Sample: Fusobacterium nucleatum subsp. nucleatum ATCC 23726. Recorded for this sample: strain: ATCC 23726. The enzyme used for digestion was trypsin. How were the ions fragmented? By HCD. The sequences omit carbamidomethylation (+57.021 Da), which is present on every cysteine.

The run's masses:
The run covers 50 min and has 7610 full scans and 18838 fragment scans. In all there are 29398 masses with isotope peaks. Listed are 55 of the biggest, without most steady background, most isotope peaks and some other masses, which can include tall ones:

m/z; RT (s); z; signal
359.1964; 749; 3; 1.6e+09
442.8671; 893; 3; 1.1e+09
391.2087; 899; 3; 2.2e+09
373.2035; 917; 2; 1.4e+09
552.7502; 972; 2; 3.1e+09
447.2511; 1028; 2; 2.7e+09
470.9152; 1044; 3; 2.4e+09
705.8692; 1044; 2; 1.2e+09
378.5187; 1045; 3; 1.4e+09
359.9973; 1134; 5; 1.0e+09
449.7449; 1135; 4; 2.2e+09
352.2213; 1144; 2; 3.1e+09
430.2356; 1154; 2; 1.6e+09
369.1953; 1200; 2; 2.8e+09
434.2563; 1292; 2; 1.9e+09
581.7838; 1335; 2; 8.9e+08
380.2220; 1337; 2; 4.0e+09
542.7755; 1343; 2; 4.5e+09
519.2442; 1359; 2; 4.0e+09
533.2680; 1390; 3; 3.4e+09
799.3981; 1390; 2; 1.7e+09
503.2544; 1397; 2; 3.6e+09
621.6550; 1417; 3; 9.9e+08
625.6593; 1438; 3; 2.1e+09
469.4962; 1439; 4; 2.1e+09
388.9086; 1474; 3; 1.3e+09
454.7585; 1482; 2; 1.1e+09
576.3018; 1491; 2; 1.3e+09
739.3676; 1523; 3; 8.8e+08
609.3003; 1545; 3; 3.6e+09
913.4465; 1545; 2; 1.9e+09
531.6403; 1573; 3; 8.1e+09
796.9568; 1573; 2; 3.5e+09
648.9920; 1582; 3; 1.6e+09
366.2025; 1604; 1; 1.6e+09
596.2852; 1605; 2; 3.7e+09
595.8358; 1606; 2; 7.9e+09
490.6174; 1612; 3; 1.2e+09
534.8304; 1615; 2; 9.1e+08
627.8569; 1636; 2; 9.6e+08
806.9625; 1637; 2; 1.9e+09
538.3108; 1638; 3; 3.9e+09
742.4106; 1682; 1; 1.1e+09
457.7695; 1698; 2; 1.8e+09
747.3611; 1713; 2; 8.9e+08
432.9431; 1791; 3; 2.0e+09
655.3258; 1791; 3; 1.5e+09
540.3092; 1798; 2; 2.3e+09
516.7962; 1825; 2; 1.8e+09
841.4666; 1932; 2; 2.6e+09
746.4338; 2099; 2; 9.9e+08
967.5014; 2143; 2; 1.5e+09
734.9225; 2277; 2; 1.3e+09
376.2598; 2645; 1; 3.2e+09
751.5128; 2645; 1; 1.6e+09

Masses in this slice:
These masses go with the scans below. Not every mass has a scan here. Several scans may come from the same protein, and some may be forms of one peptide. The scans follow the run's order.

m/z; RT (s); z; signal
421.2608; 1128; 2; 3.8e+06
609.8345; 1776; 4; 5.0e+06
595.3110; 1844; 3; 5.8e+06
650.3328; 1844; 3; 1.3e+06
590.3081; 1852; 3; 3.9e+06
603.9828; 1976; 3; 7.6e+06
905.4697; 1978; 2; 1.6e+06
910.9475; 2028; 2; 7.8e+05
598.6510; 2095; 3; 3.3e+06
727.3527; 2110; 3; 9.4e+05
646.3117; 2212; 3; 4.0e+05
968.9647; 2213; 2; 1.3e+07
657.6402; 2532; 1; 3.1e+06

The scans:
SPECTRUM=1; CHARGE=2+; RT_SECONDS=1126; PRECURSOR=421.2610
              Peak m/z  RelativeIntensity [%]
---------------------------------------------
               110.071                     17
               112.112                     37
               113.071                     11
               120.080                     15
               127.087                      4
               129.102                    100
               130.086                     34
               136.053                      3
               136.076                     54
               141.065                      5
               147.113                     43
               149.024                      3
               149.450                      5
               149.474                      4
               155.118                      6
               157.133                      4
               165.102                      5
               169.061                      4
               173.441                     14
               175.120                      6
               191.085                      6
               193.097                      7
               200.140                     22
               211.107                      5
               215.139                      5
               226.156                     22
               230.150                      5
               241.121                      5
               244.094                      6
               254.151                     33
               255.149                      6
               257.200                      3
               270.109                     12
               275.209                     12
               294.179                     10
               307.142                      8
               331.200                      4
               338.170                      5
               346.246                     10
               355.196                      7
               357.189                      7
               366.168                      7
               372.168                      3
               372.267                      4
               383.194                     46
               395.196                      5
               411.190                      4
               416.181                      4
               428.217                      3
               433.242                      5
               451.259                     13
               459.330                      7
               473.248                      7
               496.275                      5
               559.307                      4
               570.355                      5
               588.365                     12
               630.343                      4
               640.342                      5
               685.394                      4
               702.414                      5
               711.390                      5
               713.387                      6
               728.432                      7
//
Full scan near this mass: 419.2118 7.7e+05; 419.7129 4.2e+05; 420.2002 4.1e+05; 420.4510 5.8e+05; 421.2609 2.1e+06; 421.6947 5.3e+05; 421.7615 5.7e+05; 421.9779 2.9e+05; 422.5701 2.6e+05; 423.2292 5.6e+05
Annotated peaks:
y1-H2O	129.10
b3	383.19
y1	147.11
a1	112.11
y1-NH3	130.09
b2	254.15
a2	226.16
y5	588.37
y2	275.21
y3	346.25
y4	459.33
b3-NH3	366.17
a3	355.20
y6	702.41
y5-H2O	570.36
b4	496.28
y6-NH3	685.39
y2-H2O	257.20
NEIA internal	428.22
Candidates:
#1 [Delta:H(2)C(2)]-INEIAKK	good, 90%

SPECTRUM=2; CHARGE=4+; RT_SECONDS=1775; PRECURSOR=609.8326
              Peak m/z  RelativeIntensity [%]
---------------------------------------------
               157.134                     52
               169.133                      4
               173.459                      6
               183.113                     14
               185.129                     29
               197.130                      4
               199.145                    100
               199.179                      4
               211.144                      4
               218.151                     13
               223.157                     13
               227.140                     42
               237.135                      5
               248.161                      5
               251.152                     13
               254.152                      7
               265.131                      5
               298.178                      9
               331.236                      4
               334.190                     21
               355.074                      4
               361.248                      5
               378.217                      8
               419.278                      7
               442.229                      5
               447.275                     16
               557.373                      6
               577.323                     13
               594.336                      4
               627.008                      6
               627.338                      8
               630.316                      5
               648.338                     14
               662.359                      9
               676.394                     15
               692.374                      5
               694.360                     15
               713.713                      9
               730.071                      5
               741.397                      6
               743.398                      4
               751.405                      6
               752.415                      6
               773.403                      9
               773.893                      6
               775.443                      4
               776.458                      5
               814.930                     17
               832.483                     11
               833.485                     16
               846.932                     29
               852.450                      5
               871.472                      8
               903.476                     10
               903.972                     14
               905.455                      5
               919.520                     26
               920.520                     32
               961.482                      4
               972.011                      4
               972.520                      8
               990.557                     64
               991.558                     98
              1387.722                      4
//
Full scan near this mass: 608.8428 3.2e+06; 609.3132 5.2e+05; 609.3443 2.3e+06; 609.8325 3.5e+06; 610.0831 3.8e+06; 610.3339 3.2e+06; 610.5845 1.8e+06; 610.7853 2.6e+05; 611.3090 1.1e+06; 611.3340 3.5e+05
Annotated peaks:
a2	157.13
y15++	846.93
b2	185.13
PVH internal	334.19
y15-CH4SO++	814.93
IPVH internal	447.28
y12++	694.36
y17+++	648.34
y16++ iso1	903.97
y2	218.15
y16++	903.48
y19+++	713.71
y14++	773.40
y12-CH4SO++	662.36
y17++ iso1	972.52
y16-CH4SO++	871.47
y20+++	751.41
y14-CH4SO++	741.40
y12	1387.72
y3	331.24
y17++	972.01
Candidates:
#1 AIIPVHIFGTPANM[Oxidation]DRINEIAK	good, 90%

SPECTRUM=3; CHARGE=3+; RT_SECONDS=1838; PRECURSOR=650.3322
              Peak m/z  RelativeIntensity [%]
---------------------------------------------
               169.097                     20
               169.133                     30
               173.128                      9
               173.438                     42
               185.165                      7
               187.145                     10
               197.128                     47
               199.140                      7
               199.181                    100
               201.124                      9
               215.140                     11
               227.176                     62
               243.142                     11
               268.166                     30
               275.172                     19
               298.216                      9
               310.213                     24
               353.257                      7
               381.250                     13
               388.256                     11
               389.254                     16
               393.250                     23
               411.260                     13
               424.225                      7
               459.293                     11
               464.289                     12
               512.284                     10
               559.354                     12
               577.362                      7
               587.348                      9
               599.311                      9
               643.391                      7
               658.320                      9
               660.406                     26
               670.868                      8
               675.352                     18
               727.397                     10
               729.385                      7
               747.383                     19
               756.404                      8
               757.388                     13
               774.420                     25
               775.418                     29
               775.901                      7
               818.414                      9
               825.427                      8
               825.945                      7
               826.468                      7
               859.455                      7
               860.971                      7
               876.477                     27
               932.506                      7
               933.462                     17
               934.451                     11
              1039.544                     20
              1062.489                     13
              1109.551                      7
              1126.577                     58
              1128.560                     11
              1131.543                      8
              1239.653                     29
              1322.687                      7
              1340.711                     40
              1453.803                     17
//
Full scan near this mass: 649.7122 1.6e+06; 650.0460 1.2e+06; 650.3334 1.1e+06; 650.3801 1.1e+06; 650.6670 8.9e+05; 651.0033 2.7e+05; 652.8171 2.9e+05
Annotated peaks:
b6	774.42
y3	275.17
y7	747.38
b5	675.35
y10	1062.49
b6-NH3	757.39
y5	459.29
y4	388.26
b4	512.28
b5-NH3	658.32
y8	818.41
y2-NH3	201.12
y6	587.35
b6-H2O	756.40
y14++	775.90
Candidates:
#1 [Acetyl]-KNNLYVIEDACQAIGAK	fair, 80%
#2 other	speculative, 20%

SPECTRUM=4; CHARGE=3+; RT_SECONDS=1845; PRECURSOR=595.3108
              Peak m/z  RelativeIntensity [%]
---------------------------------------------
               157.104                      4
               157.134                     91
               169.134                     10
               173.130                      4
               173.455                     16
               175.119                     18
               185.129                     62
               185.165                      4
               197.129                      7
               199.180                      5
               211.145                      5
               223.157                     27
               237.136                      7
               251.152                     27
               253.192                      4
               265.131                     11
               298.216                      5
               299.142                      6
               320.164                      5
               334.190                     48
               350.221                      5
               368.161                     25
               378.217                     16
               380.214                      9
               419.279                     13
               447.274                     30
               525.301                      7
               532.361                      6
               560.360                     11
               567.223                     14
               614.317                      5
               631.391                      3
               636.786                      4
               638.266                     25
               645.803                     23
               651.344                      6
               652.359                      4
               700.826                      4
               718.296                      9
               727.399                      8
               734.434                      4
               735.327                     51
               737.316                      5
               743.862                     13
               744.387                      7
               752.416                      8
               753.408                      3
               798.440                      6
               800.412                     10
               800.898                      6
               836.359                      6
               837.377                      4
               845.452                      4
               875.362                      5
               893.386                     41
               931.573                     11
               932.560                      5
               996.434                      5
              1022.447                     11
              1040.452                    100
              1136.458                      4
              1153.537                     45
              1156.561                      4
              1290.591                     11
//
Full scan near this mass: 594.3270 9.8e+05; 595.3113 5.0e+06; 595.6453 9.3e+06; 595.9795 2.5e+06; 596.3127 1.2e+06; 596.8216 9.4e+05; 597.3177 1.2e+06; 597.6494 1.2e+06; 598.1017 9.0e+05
Compared with scan 2, this peptide measures about 652.39 Da lighter. Recurring here: that scan's b2. Shifted by that mass, divided by the ion's charge: that scan's y12++ to 368.16 (y6++ here), y17++ to 645.80 (y11++ here).
Annotated peaks:
y9	1040.45
a2	157.13
b2	185.13
PVH internal	334.19
y10	1153.54
y8	893.39
IPVH internal	447.27
HI-CO internal	223.16
HI internal	251.15
y6++	368.16
y5	638.27
y11++	645.80
y1	175.12
y4	567.22
y13++	743.86
y9-H2O	1022.45
y11	1290.59
PV-CO internal	169.13
y14++	800.41
y6-NH3	718.30
PV internal	197.13
VH internal	237.14
y7	836.36
IP internal	211.15
VHI internal	350.22
y8-H2O	875.36
b3	298.22
y11-H2O++	636.79
b6	631.39
Candidates:
#1 AIIPVHIFGTPANM[Dioxidation]DR	good, 90%

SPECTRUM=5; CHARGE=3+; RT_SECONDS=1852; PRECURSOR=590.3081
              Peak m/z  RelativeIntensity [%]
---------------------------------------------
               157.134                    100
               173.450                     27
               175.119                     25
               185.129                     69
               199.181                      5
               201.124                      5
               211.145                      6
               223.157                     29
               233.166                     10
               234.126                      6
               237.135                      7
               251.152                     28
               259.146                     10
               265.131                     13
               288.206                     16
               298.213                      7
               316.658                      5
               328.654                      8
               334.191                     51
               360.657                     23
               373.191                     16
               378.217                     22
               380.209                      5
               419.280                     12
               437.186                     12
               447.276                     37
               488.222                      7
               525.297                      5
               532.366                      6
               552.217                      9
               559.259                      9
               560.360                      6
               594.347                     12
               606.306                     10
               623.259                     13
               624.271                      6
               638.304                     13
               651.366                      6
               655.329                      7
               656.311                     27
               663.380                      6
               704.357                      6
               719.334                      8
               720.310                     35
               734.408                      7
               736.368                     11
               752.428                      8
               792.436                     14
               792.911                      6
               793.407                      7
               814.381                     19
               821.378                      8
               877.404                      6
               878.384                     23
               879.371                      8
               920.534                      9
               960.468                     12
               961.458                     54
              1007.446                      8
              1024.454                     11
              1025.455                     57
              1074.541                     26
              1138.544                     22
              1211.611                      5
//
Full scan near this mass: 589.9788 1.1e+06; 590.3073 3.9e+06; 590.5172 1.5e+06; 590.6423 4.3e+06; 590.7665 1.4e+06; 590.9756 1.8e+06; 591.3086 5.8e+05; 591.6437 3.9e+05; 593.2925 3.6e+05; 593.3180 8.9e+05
Relative to scan 2, the neutral mass is about 667.40 Da lighter. Shared peaks include scan 2's b2. Moved by the same mass, divided by the ion's charge: scan 2's y12 to 720.31 (y6 here), y12++ to 360.66 (y6++ here), y17++ to 638.30 (y11++ here).
Annotated peaks:
a2	157.13
b2	185.13
y9	1025.46
y9-CH4SO	961.46
PVH internal	334.19
IPVH internal	447.28
y6	720.31
y6-CH4SO	656.31
y10-CH4SO	1074.54
y1	175.12
y6++	360.66
y8	878.38
y10	1138.54
y8-CH4SO	814.38
y3-CH4SO	373.19
y5	623.26
y11++	638.30
y3	437.19
PVHIF internal	594.35
y13++	736.37
y11-CH4SO++	606.31
y5-CH4SO	559.26
y4	552.22
y9-H2O	1007.45
y14++ iso1	793.41
b3	298.21
y14++	792.91
Candidates:
#1 AIIPVHIFGTPAN[Deamidated]M[Oxidation]DR	firm, 98%

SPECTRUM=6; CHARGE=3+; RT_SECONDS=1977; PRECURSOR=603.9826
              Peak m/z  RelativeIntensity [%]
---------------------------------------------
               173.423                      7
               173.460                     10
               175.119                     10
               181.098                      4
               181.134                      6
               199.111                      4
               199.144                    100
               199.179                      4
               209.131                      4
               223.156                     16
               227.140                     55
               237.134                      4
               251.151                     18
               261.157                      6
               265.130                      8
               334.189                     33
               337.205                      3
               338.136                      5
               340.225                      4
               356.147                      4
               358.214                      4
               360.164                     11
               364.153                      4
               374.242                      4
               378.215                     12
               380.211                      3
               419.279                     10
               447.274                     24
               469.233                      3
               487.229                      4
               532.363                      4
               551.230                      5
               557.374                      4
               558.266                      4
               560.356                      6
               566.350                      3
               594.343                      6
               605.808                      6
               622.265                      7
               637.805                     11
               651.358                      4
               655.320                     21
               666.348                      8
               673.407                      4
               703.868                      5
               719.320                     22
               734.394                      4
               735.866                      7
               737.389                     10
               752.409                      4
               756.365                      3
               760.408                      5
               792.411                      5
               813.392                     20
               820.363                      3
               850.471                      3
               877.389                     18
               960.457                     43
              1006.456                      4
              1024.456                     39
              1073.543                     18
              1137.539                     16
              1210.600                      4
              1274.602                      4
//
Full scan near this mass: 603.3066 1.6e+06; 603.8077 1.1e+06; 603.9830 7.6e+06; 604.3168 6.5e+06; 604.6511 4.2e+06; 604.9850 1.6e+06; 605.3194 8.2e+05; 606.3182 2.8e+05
Annotated peaks:
a2	199.14
b2	227.14
y9-CH4SO	960.46
y9	1024.46
PVH internal	334.19
IPVH internal	447.27
y6	719.32
y6-CH4SO	655.32
y8-CH4SO	813.39
HI internal	251.15
y8	877.39
y10-CH4SO	1073.54
y10	1137.54
HI-CO internal	223.16
y6++	360.16
y11++	637.81
y1	175.12
y5	622.27
y13++	735.87
PVHIF internal	594.34
y11-CH4SO++	605.81
y14++	792.41
y13-CH4SO++	703.87
y4	551.23
y14-CH4SO++	760.41
b2-H2O	209.13
b6	673.41
y4-CH4SO	487.23
TP internal	199.11
y5-CH4SO	558.27
VH internal	237.13
y11-CH4SO	1210.60
y11	1274.60
b3	340.23
y9-H2O	1006.46
TP-H2O internal	181.10
b6++	337.21
y7	820.36
y7-CH4SO	756.37
Candidates:
#1 [Acetyl]-AIIPVHIFGTPANM[Oxidation]DR	good, 85%
#2 other	speculative, 15%

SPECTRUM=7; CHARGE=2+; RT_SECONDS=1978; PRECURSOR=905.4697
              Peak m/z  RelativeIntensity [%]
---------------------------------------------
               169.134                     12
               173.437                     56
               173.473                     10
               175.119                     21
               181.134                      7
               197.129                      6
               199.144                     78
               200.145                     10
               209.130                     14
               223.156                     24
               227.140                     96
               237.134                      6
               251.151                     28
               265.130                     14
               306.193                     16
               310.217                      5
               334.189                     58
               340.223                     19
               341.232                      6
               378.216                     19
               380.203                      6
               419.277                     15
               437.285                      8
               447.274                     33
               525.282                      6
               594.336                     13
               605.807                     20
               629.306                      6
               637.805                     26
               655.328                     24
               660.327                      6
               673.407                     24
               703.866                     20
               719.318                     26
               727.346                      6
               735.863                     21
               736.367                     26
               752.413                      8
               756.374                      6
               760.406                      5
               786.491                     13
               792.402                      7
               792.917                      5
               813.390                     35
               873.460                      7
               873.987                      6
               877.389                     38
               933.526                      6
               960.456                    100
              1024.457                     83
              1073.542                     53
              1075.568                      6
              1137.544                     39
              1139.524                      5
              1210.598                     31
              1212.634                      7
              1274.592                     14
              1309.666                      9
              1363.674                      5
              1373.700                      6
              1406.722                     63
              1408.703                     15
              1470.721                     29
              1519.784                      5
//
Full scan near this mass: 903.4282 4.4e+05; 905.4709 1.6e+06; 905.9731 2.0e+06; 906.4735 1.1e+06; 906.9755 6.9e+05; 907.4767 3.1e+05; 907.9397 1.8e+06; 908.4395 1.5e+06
Same neutral mass as scan 6, in a different charge state and at about the same time. Shared peaks include that scan's y6, y8, y9, y10, y11, y11++, y13++ and y14++.
Annotated peaks:
y9-CH4SO	960.46
b2	227.14
y9	1024.46
a2	199.14
y13-CH4SO	1406.72
PVH internal	334.19
y10-CH4SO	1073.54
y10	1137.54
y8	877.39
y8-CH4SO	813.39
IPVH internal	447.27
y11-CH4SO	1210.60
y13	1470.72
y13++ iso1	736.37
y11++	637.81
y6	719.32
b6	673.41
y13++	735.86
y1	175.12
y11-CH4SO++	605.81
y13-CH4SO++	703.87
b3	340.22
b2-H2O	209.13
y11	1274.59
b7	786.49
a2 iso1	200.15
y12-CH4SO	1309.67
y14++	792.40
y13-NH3++	727.35
y14-CH4SO++	760.41
Candidates:
#1 [Acetyl]-AIIPVHIFGTPANM[Oxidation]DR	tentative, 55%
#2 other	tentative, 45%

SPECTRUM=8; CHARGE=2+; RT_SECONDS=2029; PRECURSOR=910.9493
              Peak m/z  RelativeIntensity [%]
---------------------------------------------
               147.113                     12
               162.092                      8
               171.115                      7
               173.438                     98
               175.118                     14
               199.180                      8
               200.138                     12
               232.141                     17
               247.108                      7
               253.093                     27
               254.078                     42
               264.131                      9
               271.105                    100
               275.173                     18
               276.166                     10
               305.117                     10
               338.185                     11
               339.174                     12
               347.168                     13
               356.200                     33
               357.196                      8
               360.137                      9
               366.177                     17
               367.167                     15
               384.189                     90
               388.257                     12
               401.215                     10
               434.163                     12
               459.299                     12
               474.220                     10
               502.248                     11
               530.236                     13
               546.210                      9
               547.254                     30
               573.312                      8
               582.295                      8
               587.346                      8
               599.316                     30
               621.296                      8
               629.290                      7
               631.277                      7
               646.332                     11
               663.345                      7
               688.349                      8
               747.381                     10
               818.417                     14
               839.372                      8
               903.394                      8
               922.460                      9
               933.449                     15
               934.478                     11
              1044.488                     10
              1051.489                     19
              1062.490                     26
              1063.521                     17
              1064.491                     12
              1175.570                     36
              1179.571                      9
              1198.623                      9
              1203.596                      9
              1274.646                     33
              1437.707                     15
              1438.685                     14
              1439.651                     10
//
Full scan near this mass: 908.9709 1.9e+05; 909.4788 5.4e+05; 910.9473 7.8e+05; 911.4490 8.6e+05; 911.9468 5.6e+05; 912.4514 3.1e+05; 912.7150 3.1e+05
Annotated peaks:
b2	271.11
b3	384.19
b2-NH3	254.08
y11	1175.57
y12	1274.65
a3	356.20
b4	547.25
b2-H2O	253.09
y10	1062.49
y3	275.17
b3-H2O	366.18
y13	1437.71
b3-NH3	367.17
y9	933.45
y8	818.42
y5	459.30
y1	147.11
y2-H2O	200.14
y4	388.26
b5	646.33
y7	747.38
y10-H2O	1044.49
ACQ internal	360.14
y6	587.35
b5-NH3	629.29
IG internal	171.12
Candidates:
#1 [Acetyl]-NNLYVIEDACQAIGAK	tentative, 40%
#2 other	tentative, 60%

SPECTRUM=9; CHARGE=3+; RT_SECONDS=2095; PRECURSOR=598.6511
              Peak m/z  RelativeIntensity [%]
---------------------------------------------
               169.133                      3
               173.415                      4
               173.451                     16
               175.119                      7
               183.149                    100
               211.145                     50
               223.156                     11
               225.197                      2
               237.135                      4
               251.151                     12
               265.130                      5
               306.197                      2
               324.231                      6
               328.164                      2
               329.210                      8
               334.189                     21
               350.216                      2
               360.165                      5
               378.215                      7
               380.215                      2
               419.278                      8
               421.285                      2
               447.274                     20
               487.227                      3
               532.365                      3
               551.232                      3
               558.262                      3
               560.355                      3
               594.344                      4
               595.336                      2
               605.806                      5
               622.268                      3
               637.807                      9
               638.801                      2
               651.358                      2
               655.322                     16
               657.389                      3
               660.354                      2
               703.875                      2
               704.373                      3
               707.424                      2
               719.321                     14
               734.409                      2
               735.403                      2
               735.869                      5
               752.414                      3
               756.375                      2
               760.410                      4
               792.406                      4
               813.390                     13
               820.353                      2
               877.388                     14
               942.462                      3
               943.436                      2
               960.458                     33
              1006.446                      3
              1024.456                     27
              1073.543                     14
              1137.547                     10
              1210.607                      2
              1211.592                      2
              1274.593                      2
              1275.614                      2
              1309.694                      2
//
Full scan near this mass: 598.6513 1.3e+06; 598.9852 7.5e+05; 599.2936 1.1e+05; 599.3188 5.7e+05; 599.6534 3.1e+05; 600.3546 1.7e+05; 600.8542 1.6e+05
Against scan 6, this peptide measures about 15.99 Da lighter. Shared peaks include that scan's y7, y8, y9, y10, y11, y11++, y13++ and y14++. Moved by the same mass, divided by the ion's charge: that scan's b2 to 211.15, b3 to 324.23, b6++ to 329.21.
Annotated peaks:
a2	183.15
b2	211.15
y9-CH4SO	960.46
y9	1024.46
PVH internal	334.19
IPVH internal	447.27
y6-CH4SO	655.32
y10-CH4SO	1073.54
y8	877.39
y6	719.32
y8-CH4SO	813.39
HI internal	251.15
HI-CO internal	223.16
y10	1137.55
y11++	637.81
b6++	329.21
y1	175.12
b3	324.23
y6++	360.17
y11-CH4SO++	605.81
y13++	735.87
y14++	792.41
PVHIF internal	594.34
y14-CH4SO++	760.41
VH internal	237.14
y5	622.27
y4-CH4SO	487.23
y4	551.23
y9-H2O	1006.45
b4	421.29
y6-CH4SO++	328.16
y7-CH4SO	756.38
y11-CH4SO	1210.61
y7	820.35
y11	1274.59
Candidates:
#1 [Delta:H(2)C(2)]-AIIPVHIFGTPANM[Oxidation]DR	good, 90%

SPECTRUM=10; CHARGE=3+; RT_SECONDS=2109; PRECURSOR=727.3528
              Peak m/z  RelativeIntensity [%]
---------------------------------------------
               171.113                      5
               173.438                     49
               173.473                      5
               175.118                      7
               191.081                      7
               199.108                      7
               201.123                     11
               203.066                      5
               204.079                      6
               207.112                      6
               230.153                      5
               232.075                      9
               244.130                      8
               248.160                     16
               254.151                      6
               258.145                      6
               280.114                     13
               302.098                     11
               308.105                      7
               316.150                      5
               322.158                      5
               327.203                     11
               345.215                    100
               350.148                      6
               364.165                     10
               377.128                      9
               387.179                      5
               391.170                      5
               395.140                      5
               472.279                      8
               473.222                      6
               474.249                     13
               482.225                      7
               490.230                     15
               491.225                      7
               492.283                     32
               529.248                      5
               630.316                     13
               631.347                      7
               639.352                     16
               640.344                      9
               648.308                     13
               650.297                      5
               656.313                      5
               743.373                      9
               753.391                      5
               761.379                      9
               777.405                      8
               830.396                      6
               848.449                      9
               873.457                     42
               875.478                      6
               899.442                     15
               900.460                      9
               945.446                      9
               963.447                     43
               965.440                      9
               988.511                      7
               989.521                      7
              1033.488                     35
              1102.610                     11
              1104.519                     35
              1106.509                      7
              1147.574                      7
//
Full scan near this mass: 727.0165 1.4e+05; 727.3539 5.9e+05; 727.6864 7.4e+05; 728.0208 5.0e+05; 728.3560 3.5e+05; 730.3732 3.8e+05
Annotated peaks:
y3	345.22
b9	963.45
y7	873.46
y8	1033.49
y9	1104.52
y4	492.28
y2	248.16
y5	639.35
b4	490.23
b6	648.31
CF-CO internal	280.11
LS internal	201.12
y3-H2O	327.20
b7-H2O	743.37
AC internal	232.08
b9-H2O	945.45
CFS-H2O internal	377.13
b7	761.38
b2	244.13
PT internal	199.11
b11	1147.57
b9++	482.23
CF internal	308.11
AC-CO internal	204.08
b9-H2O++	473.22
b8-H2O	830.40
VGT internal	258.15
LSD internal	316.15
PT-CO internal	171.11
CFS internal	395.14
b5-H2O	529.25
b3	391.17
SD internal	203.07
y2-H2O	230.15
Candidates:
#1 DKM[Oxidation]VGTLSDIACFSFFPTK	firm, 99%

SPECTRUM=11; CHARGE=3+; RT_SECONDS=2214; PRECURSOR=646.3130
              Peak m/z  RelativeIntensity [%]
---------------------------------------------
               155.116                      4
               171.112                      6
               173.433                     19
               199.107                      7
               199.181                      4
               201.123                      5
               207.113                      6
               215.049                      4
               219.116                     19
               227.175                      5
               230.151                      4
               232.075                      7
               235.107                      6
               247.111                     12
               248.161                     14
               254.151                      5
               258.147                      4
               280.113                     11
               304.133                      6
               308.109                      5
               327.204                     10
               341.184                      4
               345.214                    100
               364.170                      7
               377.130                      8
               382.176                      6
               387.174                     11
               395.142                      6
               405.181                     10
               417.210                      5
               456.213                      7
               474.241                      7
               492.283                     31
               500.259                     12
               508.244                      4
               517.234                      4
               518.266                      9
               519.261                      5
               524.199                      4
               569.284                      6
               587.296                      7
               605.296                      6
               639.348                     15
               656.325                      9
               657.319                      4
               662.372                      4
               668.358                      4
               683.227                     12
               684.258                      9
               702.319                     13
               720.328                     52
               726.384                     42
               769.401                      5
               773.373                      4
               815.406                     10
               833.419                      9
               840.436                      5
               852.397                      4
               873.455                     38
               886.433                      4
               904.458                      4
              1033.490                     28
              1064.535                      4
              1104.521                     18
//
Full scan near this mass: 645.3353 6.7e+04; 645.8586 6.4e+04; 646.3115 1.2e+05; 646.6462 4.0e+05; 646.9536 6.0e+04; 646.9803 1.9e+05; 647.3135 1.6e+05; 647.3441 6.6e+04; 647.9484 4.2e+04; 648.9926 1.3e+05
Relative to scan 10, the neutral mass is about 243.12 Da lighter. Recurring here: scan 10's y2, y3, y4, y5, y7, y8 and y9. Moved by the same mass: that scan's b4 to 247.11 (b2 here), b6 to 405.18 (b4 here), b7 to 518.27 (b5 here), b9 to 720.33 (b7 here), b11 to 904.46 (b9 here).
Annotated peaks:
y3	345.21
b7	720.33
y6	726.38
y7	873.46
y4	492.28
y8	1033.49
a2	219.12
y9	1104.52
y5	639.35
y2	248.16
b7-H2O	702.32
b5-H2O	500.26
b2	247.11
b4-H2O	387.17
CF-CO internal	280.11
b8-H2O	815.41
b4	405.18
y3-H2O	327.20
b5	518.27
b7-CH4SO	656.33
b8	833.42
CFS-H2O internal	377.13
PT internal	199.11
b6-H2O	587.30
AC internal	232.08
FSF internal	382.18
CFS internal	395.14
FS-CO internal	207.11
FS internal	235.11
b3	304.13
PT-CO internal	171.11
b6	605.30
LS internal	201.12
CF internal	308.11
b9-H2O	886.43
b4-CH4SO	341.18
b9	904.46
y8-H2O++	508.24
VGT internal	258.15
y2-H2O	230.15
Candidates:
#1 M[Oxidation]VGTLSDIACFSFFPTK	firm, 99%

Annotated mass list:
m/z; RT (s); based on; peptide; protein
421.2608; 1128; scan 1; [Delta:H(2)C(2)]-INEIAKK; degT
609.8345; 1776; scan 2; AIIPVHIFGTPANM[Oxidation]DRINEIAK; degT
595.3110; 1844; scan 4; AIIPVHIFGTPANM[Dioxidation]DR; degT
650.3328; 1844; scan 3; [Acetyl]-KNNLYVIEDACQAIGAK (uncertain); degT, if the peptide is right
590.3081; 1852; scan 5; AIIPVHIFGTPAN[Deamidated]M[Oxidation]DR; degT
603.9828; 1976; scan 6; [Acetyl]-AIIPVHIFGTPANM[Oxidation]DR; degT
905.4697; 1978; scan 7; [Acetyl]-AIIPVHIFGTPANM[Oxidation]DR (uncertain); degT, if the peptide is right
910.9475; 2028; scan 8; [Acetyl]-NNLYVIEDACQAIGAK (only a guess); degT, if the peptide is right
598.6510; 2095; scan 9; [Delta:H(2)C(2)]-AIIPVHIFGTPANM[Oxidation]DR; degT
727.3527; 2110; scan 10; DKM[Oxidation]VGTLSDIACFSFFPTK; degT
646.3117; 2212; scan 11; M[Oxidation]VGTLSDIACFSFFPTK; degT
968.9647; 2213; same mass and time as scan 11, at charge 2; M[Oxidation]VGTLSDIACFSFFPTK; degT
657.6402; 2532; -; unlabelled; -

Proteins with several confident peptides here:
- Scans 1, 2, 4, 5, 6, 9, 10 and 11: 5 peptides of DegT/DnrJ/EryC1/StrS aminotransferase family protein (degT, D5RFH1). These scans cover residues 134-156 and 175-193 of its 402 residues. Scans 3, 7 and 8 may belong here too.